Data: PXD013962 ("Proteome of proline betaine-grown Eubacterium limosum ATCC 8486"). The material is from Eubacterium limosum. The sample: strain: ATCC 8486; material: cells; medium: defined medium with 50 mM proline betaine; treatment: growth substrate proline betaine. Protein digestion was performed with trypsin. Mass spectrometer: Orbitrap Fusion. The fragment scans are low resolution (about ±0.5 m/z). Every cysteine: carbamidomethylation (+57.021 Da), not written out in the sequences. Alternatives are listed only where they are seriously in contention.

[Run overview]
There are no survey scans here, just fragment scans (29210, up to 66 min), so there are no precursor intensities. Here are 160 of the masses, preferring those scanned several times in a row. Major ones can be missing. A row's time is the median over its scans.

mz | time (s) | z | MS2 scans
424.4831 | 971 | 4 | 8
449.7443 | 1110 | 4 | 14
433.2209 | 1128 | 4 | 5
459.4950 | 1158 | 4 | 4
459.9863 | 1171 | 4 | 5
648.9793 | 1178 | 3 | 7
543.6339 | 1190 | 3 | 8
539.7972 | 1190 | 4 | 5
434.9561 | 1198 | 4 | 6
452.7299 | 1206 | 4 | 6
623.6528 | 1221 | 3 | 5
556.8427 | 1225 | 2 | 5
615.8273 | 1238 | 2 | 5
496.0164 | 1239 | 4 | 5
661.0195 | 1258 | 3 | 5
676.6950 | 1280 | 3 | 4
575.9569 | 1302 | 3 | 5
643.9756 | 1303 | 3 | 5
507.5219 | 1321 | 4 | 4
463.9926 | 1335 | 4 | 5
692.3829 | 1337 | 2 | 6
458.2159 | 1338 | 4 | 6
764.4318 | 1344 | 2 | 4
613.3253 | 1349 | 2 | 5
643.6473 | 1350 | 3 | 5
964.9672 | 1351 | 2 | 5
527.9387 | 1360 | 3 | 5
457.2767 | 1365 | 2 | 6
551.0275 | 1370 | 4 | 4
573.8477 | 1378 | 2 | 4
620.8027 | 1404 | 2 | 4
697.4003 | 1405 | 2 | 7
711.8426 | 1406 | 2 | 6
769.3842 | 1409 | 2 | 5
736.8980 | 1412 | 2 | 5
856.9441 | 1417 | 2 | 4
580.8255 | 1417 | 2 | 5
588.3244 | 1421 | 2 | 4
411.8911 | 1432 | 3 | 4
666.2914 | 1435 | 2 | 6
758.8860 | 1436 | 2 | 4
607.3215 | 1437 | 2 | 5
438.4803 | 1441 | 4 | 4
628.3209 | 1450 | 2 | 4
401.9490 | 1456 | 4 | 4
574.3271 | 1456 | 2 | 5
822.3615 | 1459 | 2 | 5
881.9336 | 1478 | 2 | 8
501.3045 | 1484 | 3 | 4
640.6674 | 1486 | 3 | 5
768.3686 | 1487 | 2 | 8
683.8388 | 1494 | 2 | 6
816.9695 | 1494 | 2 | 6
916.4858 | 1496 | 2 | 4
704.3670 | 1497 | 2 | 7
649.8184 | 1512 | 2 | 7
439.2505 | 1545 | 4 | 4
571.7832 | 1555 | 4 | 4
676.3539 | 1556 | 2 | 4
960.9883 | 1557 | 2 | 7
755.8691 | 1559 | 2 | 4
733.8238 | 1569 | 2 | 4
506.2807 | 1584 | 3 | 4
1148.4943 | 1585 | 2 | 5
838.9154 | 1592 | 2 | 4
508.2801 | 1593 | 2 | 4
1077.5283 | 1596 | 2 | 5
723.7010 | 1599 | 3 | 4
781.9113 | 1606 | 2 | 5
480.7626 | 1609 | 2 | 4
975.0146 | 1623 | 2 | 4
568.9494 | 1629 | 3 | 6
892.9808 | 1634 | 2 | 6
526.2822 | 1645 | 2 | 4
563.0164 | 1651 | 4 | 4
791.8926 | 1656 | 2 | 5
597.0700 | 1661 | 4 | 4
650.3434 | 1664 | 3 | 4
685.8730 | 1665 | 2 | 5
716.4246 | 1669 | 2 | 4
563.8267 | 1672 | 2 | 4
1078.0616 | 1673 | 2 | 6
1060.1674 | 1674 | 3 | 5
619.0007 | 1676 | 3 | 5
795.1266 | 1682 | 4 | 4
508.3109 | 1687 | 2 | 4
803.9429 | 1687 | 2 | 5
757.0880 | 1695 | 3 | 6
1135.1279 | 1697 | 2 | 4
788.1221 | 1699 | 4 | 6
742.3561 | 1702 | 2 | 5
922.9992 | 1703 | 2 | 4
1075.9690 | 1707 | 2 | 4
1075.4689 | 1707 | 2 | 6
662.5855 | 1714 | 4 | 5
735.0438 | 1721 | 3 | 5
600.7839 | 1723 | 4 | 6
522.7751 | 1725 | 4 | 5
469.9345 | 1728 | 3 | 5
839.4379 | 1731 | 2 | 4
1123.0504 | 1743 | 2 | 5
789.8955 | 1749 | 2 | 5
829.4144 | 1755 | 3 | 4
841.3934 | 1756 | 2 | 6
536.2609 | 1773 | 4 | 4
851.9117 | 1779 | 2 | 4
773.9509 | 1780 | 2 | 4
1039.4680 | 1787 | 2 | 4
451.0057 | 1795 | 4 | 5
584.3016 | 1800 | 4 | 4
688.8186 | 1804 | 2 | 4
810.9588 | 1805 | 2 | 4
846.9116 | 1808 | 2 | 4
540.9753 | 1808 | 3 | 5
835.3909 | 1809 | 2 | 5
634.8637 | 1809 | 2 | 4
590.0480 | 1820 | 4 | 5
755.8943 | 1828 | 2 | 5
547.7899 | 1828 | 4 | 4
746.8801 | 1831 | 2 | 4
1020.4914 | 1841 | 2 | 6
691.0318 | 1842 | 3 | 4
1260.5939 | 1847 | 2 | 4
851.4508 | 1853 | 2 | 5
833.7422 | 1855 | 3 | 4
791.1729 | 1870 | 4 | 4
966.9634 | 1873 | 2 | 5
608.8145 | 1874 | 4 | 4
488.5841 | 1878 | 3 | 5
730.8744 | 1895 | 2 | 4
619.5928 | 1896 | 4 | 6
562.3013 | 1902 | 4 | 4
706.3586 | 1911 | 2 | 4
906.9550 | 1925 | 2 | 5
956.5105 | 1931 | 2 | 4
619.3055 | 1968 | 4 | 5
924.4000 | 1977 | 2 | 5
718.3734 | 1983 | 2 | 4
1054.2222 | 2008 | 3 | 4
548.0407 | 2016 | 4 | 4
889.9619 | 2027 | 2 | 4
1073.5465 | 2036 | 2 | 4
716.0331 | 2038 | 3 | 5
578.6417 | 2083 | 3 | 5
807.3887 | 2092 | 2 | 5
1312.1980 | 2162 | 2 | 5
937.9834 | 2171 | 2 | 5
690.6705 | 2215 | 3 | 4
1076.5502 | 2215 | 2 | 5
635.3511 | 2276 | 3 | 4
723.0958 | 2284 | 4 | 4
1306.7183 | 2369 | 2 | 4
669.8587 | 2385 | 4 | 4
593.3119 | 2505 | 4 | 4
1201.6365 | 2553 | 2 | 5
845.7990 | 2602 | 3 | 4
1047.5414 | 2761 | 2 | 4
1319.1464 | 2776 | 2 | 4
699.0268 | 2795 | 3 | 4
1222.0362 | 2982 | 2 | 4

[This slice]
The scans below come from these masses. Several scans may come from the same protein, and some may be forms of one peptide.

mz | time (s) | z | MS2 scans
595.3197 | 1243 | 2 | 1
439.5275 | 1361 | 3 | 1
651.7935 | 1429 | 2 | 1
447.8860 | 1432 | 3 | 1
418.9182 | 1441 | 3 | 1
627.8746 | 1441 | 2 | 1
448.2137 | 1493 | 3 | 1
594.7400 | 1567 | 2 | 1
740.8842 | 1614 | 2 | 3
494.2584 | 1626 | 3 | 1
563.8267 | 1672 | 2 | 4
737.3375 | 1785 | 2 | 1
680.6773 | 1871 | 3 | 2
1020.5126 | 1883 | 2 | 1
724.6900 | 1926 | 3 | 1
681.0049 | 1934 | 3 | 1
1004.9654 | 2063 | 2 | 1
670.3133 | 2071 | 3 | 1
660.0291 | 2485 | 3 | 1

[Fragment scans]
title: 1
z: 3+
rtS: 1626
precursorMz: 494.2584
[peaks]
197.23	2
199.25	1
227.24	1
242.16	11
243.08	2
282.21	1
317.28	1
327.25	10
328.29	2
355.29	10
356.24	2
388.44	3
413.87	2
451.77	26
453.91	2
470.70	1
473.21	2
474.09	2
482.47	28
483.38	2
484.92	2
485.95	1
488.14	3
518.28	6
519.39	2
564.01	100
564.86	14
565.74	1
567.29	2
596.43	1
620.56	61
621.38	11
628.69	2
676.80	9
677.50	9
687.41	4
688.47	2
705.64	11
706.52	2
Peak annotations: 388.44 -> y7++, 453.91 -> y8++, 482.47 -> y9++, 564.01 -> y10++, 620.56 -> y11++, 676.80 -> y12++, 451.77 -> y12+++, 705.64 -> y13++, 242.16 -> b3, 355.29 -> b4, 518.28 -> b5, 473.21 -> y9-H2O++, 327.25 -> a4, 356.24 -> b4 M+1, 519.39 -> b5 M+1
Candidate peptides: {"AGLIYGMGHAIYSK": "near certain"}

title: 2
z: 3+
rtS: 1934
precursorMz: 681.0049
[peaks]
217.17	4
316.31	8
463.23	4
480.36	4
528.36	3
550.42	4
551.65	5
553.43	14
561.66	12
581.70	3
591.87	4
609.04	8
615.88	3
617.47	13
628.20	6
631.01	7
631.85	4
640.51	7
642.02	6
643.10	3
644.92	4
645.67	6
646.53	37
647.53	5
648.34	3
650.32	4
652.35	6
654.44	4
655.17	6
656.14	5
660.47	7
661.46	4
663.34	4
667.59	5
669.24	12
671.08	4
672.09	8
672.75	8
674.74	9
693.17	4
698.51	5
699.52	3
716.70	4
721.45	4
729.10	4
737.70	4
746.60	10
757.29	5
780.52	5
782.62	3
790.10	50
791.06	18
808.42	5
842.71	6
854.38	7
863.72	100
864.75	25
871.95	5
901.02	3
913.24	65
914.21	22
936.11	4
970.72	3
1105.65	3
Peak annotations: 780.52 -> y6, 1105.65 -> y9, 553.43 -> y9++, 617.47 -> y10++, 746.60 -> y12++, 790.10 -> y13++, 863.72 -> y14++, 913.24 -> y15++, 970.72 -> y16++, 217.17 -> b2, 316.31 -> b3, 463.23 -> b4, 550.42 -> b5, 808.42 -> b7, 650.32 -> y5-NH3, 609.04 -> y15+++ or y10-NH3++
Candidate peptides: {"TN[Deamidated]VFSEEKPEVLDYIEK": "near certain"}

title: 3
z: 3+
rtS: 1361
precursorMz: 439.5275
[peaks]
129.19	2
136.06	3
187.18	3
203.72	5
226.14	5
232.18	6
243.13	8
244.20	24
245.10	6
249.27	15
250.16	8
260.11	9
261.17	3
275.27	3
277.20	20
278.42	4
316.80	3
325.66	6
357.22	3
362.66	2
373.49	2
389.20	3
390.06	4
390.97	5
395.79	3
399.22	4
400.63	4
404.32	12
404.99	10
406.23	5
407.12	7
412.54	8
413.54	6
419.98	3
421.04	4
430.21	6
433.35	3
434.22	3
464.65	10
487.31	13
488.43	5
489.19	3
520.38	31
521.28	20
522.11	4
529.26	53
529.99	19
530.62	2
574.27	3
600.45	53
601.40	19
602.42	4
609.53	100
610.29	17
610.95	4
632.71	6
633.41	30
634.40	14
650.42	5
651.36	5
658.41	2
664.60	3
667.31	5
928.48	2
Peak annotations: 275.27 -> y2, 650.42 -> y5, 928.48 -> y7, 464.65 -> y7++, 529.26 -> y8++, 609.53 -> y9++, 260.11 -> b2, 667.31 -> b5, 129.19 -> y1-H2O, 600.45 -> y9-H2O++, 232.18 -> a2, 520.38 -> b4 or y8-H2O++
Candidate peptides: {"VCEMFEDMKK": "near certain"}

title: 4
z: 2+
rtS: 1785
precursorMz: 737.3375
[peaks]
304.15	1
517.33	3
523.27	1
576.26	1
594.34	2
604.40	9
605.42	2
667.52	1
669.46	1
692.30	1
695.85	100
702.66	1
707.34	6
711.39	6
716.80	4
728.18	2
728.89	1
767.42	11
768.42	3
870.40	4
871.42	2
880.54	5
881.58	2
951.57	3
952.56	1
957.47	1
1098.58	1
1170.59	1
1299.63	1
Peak annotations: 517.33 -> y4, 604.40 -> y5, 767.42 -> y6, 880.54 -> y7, 951.57 -> y8, 523.27 -> b4, 707.34 -> b6, 870.40 -> b7, 957.47 -> b8, 1170.59 -> b10, 1299.63 -> b11, 576.26 -> b5-H2O, 605.42 -> y5 M+1, 768.42 -> y6 M+1, 871.42 -> b7 M+1, 881.58 -> y7 M+1, 952.56 -> y8 M+1
Candidate peptides: {"MDEFALYSNVER": "near certain"}

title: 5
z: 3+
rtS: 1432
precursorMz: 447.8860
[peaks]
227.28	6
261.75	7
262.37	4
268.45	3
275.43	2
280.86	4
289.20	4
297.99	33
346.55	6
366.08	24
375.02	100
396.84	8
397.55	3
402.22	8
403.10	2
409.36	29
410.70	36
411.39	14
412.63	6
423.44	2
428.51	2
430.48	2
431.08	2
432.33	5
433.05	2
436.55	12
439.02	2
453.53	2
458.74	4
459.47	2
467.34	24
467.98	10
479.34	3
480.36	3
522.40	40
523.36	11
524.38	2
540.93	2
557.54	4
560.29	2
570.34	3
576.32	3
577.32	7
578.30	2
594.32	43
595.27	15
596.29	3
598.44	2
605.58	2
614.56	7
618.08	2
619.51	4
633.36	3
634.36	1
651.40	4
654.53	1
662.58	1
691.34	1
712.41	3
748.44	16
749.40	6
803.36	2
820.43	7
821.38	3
Peak annotations: 409.36 -> y3, 522.40 -> y4, 651.40 -> y5, 748.44 -> y6, 375.02 -> y6++, 432.33 -> y7++, 557.54 -> y9++, 614.56 -> y10++, 479.34 -> b4, 594.32 -> b5, 297.99 -> b5++, 820.43 -> b7, 410.70 -> b7++, 467.34 -> b8++, 523.36 -> y4 M+1, 595.27 -> b5 M+1, 749.40 -> y6 M+1, 821.38 -> b7 M+1
Candidate peptides: {"NNHIDPELFDK": "near certain"}

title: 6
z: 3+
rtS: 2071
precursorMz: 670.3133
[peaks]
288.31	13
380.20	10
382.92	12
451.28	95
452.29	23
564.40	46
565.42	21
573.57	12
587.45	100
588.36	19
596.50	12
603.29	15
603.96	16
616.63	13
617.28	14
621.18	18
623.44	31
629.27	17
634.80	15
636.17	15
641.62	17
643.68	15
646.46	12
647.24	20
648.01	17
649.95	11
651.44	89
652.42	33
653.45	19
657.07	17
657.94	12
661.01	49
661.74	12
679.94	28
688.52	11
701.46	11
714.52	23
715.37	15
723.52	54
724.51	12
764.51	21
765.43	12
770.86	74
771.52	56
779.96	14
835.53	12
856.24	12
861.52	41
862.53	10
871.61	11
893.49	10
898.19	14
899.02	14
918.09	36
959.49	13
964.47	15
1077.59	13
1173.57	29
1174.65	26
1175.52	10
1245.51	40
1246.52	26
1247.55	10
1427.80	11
Peak annotations: 288.31 -> y2, 451.28 -> y3, 564.40 -> y4, 651.44 -> y5, 764.51 -> y6, 382.92 -> y6++, 893.49 -> y7, 629.27 -> b5, 1245.51 -> b10, 623.44 -> b10++, 679.94 -> b11++, 723.52 -> b12++, 779.96 -> b13++, 861.52 -> b14++, 918.09 -> b15++, 714.52 -> b12-H2O++, 770.86 -> b13-H2O++, 452.29 -> y3 M+1, 565.42 -> y4 M+1, 652.42 -> y5 M+1, 765.43 -> y6 M+1, 1246.52 -> b10 M+1
Candidate peptides: {"NVNDWNDEEEISIYLR": "near certain"}

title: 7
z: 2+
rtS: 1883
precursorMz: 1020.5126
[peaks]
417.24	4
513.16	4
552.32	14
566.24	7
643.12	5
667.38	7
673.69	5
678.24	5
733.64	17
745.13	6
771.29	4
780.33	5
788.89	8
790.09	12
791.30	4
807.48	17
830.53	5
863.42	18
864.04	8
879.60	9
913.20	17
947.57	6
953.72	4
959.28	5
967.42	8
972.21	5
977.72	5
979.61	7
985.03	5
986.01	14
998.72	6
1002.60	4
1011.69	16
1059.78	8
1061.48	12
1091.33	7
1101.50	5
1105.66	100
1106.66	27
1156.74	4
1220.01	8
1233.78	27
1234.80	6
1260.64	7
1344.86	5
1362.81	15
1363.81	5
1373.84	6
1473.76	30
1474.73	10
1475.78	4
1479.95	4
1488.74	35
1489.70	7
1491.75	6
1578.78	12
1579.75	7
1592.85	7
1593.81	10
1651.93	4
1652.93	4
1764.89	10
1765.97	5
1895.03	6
Relative to scan 2, this peptide measures about 0.98 Da lighter. Shared peaks include that scan's y9, y13++, y14++ and y15++.
Peak annotations: 552.32 -> y4, 667.38 -> y5, 879.60 -> y7, 1105.66 -> y9, 1233.78 -> y10, 1362.81 -> y11, 1491.75 -> y12, 1578.78 -> y13, 790.09 -> y13++, 863.42 -> y14++, 913.20 -> y15++, 678.24 -> b6, 807.48 -> b7, 1260.64 -> b11, 1373.84 -> b12, 1488.74 -> b13, 1651.93 -> b14, 1764.89 -> b15, 947.57 -> b16++, 1344.86 -> y11-H2O, 1473.76 -> y12-H2O, 1011.69 -> precursor-H2O++, 1106.66 -> y9 M+1, 1234.80 -> y10 M+1, 1363.81 -> y11 M+1, 1474.73 -> y12-H2O M+1, 1489.70 -> b13 M+1, 1579.75 -> y13 M+1, 1652.93 -> b14 M+1, 1765.97 -> b15 M+1
Candidate peptides: {"TNVFSEEKPEVLDYIEK": "near certain"}

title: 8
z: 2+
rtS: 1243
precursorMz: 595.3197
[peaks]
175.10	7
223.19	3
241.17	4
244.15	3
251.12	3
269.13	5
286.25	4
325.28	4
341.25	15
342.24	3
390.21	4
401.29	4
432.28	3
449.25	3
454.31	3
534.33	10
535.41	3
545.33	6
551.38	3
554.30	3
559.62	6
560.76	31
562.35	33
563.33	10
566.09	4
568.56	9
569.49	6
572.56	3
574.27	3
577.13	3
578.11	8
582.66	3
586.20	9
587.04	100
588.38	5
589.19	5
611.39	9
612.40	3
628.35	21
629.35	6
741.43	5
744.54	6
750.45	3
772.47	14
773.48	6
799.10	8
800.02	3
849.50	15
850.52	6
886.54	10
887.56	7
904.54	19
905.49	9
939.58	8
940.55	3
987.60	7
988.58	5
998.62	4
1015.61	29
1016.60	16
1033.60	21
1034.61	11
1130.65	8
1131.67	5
Peak annotations: 175.10 -> y1, 628.35 -> y5, 741.43 -> y6, 904.54 -> y7, 1033.60 -> y8, 449.25 -> b3, 562.35 -> b4, 772.47 -> b6, 886.54 -> b7, 1015.61 -> b8, 401.29 -> y3-NH3, 611.39 -> y5-NH3, 269.13 -> b2-NH3, 432.28 -> b3-NH3, 545.33 -> b4-NH3, 998.62 -> b8-NH3, 534.33 -> a4, 987.60 -> a8, 586.20 -> precursor-H2O++, 563.33 -> b4 M+1, 612.40 -> y5-NH3 M+1, 629.35 -> y5 M+1, 773.48 -> b6 M+1, 905.49 -> y7 M+1, 1016.60 -> b8 M+1, 1034.61 -> y8 M+1
Candidate peptides: {"REYIPINER": "near certain"}

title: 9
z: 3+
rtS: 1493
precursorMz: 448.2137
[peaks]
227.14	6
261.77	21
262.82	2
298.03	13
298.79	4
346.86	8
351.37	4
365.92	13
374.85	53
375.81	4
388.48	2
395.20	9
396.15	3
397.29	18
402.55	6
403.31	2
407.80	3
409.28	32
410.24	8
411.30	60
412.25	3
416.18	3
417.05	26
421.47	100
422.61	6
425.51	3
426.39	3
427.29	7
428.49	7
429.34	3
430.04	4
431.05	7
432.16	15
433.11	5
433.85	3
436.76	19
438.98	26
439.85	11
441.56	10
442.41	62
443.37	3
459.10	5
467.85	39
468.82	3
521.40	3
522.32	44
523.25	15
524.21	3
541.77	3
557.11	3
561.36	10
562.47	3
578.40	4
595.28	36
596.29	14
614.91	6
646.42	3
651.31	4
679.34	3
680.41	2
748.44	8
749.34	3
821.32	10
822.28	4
Compared with scan 5, this peptide measures about 0.98 Da heavier. The peaks in common include that scan's b5++, y3, y4, y5, y6, y6++, y7++ and y10++.
Peak annotations: 409.28 -> y3, 522.32 -> y4, 261.77 -> y4++, 651.31 -> y5, 748.44 -> y6, 374.85 -> y6++, 432.16 -> y7++, 614.91 -> y10++, 595.28 -> b5, 298.03 -> b5++, 346.86 -> b6++, 821.32 -> b7, 411.30 -> b7++, 467.85 -> b8++, 365.92 -> y6-H2O++ or y9-H2O+++, 442.41 -> precursor-H2O+++, 410.24 -> y3 M+1, 523.25 -> y4 M+1, 596.29 -> b5 M+1, 749.34 -> y6 M+1, 822.28 -> b7 M+1
Candidate peptides: {"NN[Deamidated]HIDPELFDK": "likely", "N[Deamidated]NHIDPELFDK": "long shot"}

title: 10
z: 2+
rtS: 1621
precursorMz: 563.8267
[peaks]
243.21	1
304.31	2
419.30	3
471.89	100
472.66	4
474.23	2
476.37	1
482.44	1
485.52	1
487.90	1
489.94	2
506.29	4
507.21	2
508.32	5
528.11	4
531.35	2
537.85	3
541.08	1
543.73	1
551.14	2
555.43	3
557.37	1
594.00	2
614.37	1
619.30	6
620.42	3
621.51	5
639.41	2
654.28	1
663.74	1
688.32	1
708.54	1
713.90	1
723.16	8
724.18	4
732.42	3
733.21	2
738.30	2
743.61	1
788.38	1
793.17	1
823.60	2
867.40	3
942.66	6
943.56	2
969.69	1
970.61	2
Peak annotations: 419.30 -> y3, 506.29 -> y4, 619.30 -> y5, 732.42 -> y6, 942.66 -> y8, 471.89 -> y8++, 508.32 -> b5, 621.51 -> b6, 620.42 -> y5 M+1, 943.56 -> y8 M+1
Candidate peptides: {"LAPLIISDER": "near certain"}

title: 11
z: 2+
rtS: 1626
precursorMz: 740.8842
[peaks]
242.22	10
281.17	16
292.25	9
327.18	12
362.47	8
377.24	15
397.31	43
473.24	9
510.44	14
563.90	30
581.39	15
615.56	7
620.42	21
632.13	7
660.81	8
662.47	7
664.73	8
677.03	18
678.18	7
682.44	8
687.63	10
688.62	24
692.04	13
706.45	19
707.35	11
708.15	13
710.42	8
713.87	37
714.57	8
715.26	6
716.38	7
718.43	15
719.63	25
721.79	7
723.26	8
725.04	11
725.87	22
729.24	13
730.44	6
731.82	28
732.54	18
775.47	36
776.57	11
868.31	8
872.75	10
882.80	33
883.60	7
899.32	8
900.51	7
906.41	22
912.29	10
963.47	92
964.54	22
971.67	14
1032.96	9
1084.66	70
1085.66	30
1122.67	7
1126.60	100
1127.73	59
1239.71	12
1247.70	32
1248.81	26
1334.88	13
The same neutral mass as scan 1, at another charge and at about the same time. The peaks in common include that scan's b3, y10++, y11++ and y12++.
Peak annotations: 397.31 -> y3, 510.44 -> y4, 581.39 -> y5, 718.43 -> y6, 775.47 -> y7, 906.41 -> y8, 963.47 -> y9, 1126.60 -> y10, 563.90 -> y10++, 1239.71 -> y11, 620.42 -> y11++, 677.03 -> y12++, 242.22 -> b3, 706.45 -> b7, 900.51 -> b9, 971.67 -> b10, 1084.66 -> b11, 1247.70 -> b12, 731.82 -> precursor-H2O++, 707.35 -> b7 M+1, 776.57 -> y7 M+1, 964.54 -> y9 M+1, 1085.66 -> b11 M+1, 1127.73 -> y10 M+1, 1248.81 -> b12 M+1
Candidate peptides: {"AGLIYGMGHAIYSK": "near certain"}

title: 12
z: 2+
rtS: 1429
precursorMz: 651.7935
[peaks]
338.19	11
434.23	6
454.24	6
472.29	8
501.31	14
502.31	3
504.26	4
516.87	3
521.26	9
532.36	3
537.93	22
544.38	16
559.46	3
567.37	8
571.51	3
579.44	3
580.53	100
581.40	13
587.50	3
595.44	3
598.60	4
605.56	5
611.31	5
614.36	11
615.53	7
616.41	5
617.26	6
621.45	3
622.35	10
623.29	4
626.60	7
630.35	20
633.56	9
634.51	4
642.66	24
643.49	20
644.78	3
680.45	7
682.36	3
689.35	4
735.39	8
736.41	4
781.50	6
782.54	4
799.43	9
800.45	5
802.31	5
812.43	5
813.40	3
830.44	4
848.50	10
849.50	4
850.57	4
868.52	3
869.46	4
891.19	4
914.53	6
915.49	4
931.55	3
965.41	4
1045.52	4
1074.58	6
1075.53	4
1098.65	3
Peak annotations: 338.19 -> y2, 501.31 -> y3, 614.36 -> y4, 799.43 -> y6, 914.53 -> y7, 1074.58 -> y8, 537.93 -> y8++, 504.26 -> b4, 689.35 -> b6, 802.31 -> b7, 965.41 -> b8, 642.66 -> precursor-H2O++, 502.31 -> y3 M+1, 800.45 -> y6 M+1, 915.49 -> y7 M+1, 1075.53 -> y8 M+1
Candidate peptides: {"IN[Deamidated]CDGQLYYR": "near certain"}

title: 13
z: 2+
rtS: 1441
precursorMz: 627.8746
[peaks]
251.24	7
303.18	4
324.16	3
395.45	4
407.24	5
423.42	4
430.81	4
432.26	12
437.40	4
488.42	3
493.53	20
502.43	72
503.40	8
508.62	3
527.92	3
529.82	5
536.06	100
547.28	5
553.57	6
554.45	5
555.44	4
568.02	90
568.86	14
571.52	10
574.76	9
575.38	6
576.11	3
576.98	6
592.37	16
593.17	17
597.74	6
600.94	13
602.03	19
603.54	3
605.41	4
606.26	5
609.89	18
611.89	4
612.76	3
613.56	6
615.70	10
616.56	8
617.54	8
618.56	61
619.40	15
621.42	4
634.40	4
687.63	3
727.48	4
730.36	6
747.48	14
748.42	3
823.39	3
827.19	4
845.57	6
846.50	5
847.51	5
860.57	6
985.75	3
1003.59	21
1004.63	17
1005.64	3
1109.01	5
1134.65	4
Against scan 10, this peptide measures about 128.10 Da heavier. The peaks in common include that scan's b6. Moved by the same mass, divided by the ion's charge: that scan's y3 to 547.28 (y4 here), y4 to 634.40 (y5 here), y5 to 747.48 (y6 here), y6 to 860.57 (y7 here), y8++ to 536.06 (y9++ here).
Peak annotations: 303.18 -> y2, 432.26 -> y3, 547.28 -> y4, 634.40 -> y5, 747.48 -> y6, 860.57 -> y7, 536.06 -> y9++, 571.52 -> y10++, 395.45 -> b4, 621.42 -> b6, 823.39 -> b8, 730.36 -> y6-NH3, 603.54 -> b6-H2O, 618.56 -> precursor-H2O++, 748.42 -> y6 M+1
Candidate peptides: {"LAPLIISDERK": "near certain"}

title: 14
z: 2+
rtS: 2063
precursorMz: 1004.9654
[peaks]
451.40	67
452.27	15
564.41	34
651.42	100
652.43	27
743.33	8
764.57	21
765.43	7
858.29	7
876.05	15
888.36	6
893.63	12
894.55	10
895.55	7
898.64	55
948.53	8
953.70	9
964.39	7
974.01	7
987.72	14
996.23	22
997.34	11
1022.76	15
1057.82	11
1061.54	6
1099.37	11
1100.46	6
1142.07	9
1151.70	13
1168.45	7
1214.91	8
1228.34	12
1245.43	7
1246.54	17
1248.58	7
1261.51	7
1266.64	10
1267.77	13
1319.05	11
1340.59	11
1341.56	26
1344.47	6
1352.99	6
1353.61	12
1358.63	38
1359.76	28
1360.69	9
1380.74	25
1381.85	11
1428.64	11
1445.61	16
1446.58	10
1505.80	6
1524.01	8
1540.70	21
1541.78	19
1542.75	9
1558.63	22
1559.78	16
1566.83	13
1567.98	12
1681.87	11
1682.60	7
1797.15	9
The same neutral mass as scan 6, in a different charge state and at about the same time. The peaks in common include that scan's b10, y3, y4, y5, y6 and y7.
Peak annotations: 451.40 -> y3, 564.41 -> y4, 651.42 -> y5, 764.57 -> y6, 893.63 -> y7, 1022.76 -> y8, 1151.70 -> y9, 1266.64 -> y10, 1380.74 -> y11, 1566.83 -> y12, 1681.87 -> y13, 898.64 -> y14++, 743.33 -> b6, 858.29 -> b7, 1245.43 -> b10, 1358.63 -> b11, 1445.61 -> b12, 1558.63 -> b13, 1248.58 -> y10-H2O, 1340.59 -> b11-H2O, 1341.56 -> b11-NH3, 1428.64 -> b12-NH3, 1540.70 -> b13-H2O, 996.23 -> precursor-H2O++, 452.27 -> y3 M+1, 652.43 -> y5 M+1, 765.43 -> y6 M+1, 1359.76 -> b11 M+1, 1381.85 -> y11 M+1, 1446.58 -> b12 M+1, 1541.78 -> b13-H2O M+1, 1559.78 -> b13 M+1, 1567.98 -> y12 M+1
Candidate peptides: {"NVNDWNDEEEISIYLR": "near certain"}

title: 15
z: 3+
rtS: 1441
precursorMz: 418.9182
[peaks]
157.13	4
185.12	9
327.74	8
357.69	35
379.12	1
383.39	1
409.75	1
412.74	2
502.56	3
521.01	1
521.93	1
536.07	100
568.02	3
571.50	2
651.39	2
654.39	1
Peak annotations: 536.07 -> y9++, 357.69 -> y9+++, 571.50 -> y10++, 185.12 -> b2, 157.13 -> a2
Candidate peptides: {"LAPLIISDERK": "toss-up"}

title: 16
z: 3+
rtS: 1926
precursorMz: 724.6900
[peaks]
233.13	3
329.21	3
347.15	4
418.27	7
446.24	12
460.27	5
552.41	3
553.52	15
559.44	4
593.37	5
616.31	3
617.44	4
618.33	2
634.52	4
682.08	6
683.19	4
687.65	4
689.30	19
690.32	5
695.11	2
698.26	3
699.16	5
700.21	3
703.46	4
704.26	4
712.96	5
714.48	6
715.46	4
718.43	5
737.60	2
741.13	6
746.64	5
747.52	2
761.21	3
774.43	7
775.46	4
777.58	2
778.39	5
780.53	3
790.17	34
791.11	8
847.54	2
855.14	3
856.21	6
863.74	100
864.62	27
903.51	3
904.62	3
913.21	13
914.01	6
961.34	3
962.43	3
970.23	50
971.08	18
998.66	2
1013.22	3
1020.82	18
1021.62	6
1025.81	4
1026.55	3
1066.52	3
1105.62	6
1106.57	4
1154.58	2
Peak annotations: 552.41 -> y4, 780.53 -> y6, 1105.62 -> y9, 553.52 -> y9++, 617.44 -> y10++, 682.08 -> y11++, 790.17 -> y13++, 863.74 -> y14++, 913.21 -> y15++, 970.23 -> y16++, 1020.82 -> y17++, 233.13 -> b2, 347.15 -> b3, 446.24 -> b4, 593.37 -> b5, 1066.52 -> b9, 1013.22 -> b17++, 329.21 -> b3-H2O, 1106.57 -> y9 M+1
Candidate peptides: {"MTNVFSEEKPEVLDYIEK as its M+1 isotope": "near certain"}

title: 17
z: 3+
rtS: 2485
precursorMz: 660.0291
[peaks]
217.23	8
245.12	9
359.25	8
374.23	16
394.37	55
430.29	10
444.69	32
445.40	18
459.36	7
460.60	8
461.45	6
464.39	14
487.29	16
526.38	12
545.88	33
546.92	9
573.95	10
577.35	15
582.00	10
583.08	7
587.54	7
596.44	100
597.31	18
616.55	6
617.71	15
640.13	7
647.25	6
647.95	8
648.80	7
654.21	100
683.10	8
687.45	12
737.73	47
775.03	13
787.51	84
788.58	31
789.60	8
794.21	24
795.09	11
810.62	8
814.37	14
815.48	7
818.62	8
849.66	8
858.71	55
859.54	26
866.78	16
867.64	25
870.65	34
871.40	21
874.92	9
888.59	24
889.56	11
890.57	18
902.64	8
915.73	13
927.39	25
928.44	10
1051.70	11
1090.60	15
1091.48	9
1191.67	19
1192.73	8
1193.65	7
Peak annotations: 359.25 -> y3, 430.29 -> y4, 577.35 -> y5, 787.51 -> y7, 394.37 -> y7++, 888.59 -> y8, 444.69 -> y8++, 1051.70 -> y9, 526.38 -> y9++, 647.25 -> y11++, 867.64 -> y15++, 245.12 -> b2, 374.23 -> b3, 487.29 -> b4, 814.37 -> b7, 927.39 -> b8, 464.39 -> b8++, 1090.60 -> b9, 545.88 -> b9++, 1191.67 -> b10, 596.44 -> b10++, 775.03 -> b13++, 810.62 -> b14++, 902.64 -> b16++, 573.95 -> y10-H2O++, 587.54 -> b10-H2O++, 217.23 -> a2, 459.36 -> a4, 654.21 -> precursor-H2O+++, 788.58 -> y7 M+1, 815.48 -> b7 M+1, 889.56 -> y8 M+1, 928.44 -> b8 M+1, 1091.48 -> b9 M+1, 1192.73 -> b10 M+1
Candidate peptides: {"MLELPTELYTPIFAIAR": "near certain"}

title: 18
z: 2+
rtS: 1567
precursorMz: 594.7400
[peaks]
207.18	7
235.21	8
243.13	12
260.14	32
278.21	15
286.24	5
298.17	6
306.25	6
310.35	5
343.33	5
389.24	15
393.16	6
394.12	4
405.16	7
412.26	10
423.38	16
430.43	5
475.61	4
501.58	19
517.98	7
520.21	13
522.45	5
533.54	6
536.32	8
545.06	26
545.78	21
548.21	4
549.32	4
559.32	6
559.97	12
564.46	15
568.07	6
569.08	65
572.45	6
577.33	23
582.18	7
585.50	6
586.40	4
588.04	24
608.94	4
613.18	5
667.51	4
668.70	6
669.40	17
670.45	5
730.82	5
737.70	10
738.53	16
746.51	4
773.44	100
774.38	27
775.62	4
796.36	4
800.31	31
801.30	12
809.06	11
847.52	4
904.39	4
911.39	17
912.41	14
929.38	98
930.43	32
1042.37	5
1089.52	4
Peak annotations: 278.21 -> y2, 393.16 -> y3, 669.40 -> y5, 800.31 -> y6, 929.38 -> y7, 1089.52 -> y8, 260.14 -> b2, 389.24 -> b3, 520.21 -> b4, 796.36 -> b6, 911.39 -> b7, 1042.37 -> b8, 243.13 -> b2-NH3, 670.45 -> y5 M+1, 801.30 -> y6 M+1, 930.43 -> y7 M+1
Candidate peptides: {"VCEMFEDMK": "near certain"}

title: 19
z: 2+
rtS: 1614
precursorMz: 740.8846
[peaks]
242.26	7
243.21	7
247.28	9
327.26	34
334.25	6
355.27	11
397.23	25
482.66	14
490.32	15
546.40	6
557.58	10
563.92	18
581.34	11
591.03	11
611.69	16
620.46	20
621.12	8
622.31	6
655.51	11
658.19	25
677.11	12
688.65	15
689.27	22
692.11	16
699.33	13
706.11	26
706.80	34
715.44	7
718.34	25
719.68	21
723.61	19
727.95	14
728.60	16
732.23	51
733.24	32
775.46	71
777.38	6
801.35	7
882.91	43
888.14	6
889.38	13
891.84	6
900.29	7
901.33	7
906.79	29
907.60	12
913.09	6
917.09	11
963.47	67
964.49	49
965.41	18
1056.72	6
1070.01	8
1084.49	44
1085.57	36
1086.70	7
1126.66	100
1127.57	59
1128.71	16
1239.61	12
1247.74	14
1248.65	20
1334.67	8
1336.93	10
The same precursor as scan 11 and at about the same time. Recurring here: scan 11's y6, y7, y9, y10, y10++, y11, y11++ and y12++.
Peak annotations: 397.23 -> y3, 581.34 -> y5, 718.34 -> y6, 775.46 -> y7, 963.47 -> y9, 1126.66 -> y10, 563.92 -> y10++, 1239.61 -> y11, 620.46 -> y11++, 677.11 -> y12++, 242.26 -> b3, 355.27 -> b4, 900.29 -> b9, 1084.49 -> b11, 1247.74 -> b12, 1334.67 -> b13, 889.38 -> y8-NH3, 327.26 -> a4, 490.32 -> a5, 1056.72 -> a11, 732.23 -> precursor-H2O++, 964.49 -> y9 M+1, 1085.57 -> b11 M+1, 1127.57 -> y10 M+1
Candidate peptides: {"AGLIYGMGHAIYSK": "near certain"}

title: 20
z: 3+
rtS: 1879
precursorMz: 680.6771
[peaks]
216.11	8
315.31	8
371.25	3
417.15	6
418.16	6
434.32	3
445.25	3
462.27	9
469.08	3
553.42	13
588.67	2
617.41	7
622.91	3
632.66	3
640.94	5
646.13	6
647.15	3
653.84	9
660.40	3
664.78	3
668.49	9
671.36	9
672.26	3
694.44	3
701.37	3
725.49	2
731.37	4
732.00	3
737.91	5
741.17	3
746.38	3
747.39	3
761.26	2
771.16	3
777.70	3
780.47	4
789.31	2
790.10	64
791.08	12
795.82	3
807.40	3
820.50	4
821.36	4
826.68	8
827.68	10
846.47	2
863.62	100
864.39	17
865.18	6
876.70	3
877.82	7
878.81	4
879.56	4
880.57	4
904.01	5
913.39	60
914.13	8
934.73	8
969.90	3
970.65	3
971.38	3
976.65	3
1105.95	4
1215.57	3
The same neutral mass as scan 7, at another charge and at about the same time. Recurring here: scan 7's b7, y13++, y14++ and y15++.
Peak annotations: 780.47 -> y6, 553.42 -> y9++, 617.41 -> y10++, 746.38 -> y12++, 790.10 -> y13++, 863.62 -> y14++, 913.39 -> y15++, 216.11 -> b2, 315.31 -> b3, 462.27 -> b4, 807.40 -> b7, 371.25 -> y3-H2O, 445.25 -> b4-NH3, 660.40 -> b6-H2O
Candidate peptides: {"TNVFSEEKPEVLDYIEK": "near certain"}

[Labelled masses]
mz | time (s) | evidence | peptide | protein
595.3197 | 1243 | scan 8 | REYIPINER | Citrate synthase (A0A1H0MUU0)
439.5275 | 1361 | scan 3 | VCEMFEDMKK | Citrate synthase (A0A1H0MUU0)
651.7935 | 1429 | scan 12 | IN[Deamidated]CDGQLYYR | Citrate synthase (A0A1H0MUU0)
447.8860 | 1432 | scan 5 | NNHIDPELFDK | Citrate synthase (A0A1H0MUU0)
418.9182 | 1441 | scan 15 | LAPLIISDERK (uncertain) | Citrate synthase (A0A1H0MUU0), if the peptide is right
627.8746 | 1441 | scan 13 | LAPLIISDERK | Citrate synthase (A0A1H0MUU0)
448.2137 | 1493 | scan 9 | NN[Deamidated]HIDPELFDK (site uncertain) | Citrate synthase (A0A1H0MUU0)
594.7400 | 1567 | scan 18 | VCEMFEDMK | Citrate synthase (A0A1H0MUU0)
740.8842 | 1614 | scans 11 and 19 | AGLIYGMGHAIYSK | Citrate synthase (A0A1H0MUU0)
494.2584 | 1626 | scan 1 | AGLIYGMGHAIYSK | Citrate synthase (A0A1H0MUU0)
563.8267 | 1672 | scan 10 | LAPLIISDER | Citrate synthase (A0A1H0MUU0)
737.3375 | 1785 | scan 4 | MDEFALYSNVER | Citrate synthase (A0A1H0MUU0)
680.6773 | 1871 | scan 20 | TNVFSEEKPEVLDYIEK | Citrate synthase (A0A1H0MUU0)
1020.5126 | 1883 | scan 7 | TNVFSEEKPEVLDYIEK | Citrate synthase (A0A1H0MUU0)
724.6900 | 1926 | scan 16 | MTNVFSEEKPEVLDYIEK as its M+1 isotope | Citrate synthase (A0A1H0MUU0)
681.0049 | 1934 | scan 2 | TN[Deamidated]VFSEEKPEVLDYIEK | Citrate synthase (A0A1H0MUU0)
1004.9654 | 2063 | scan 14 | NVNDWNDEEEISIYLR | Citrate synthase (A0A1H0MUU0)
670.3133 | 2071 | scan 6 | NVNDWNDEEEISIYLR | Citrate synthase (A0A1H0MUU0)
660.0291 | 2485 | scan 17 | MLELPTELYTPIFAIAR | Citrate synthase (A0A1H0MUU0)

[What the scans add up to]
- Scans 1, 2, 3, 4, 5, 6, 7, 8, 9, 10, 11, 12, 13, 14, 16, 17, 18, 19 and 20: 13 peptides of Citrate synthase (B2M23_17935, A0A1H0MUU0). These scans cover residues 1-18, 22-32, 68-77, 287-312, 323-336, 358-380, 399-415 and 445-453 of its 453 residues. Scan 15 may belong here too.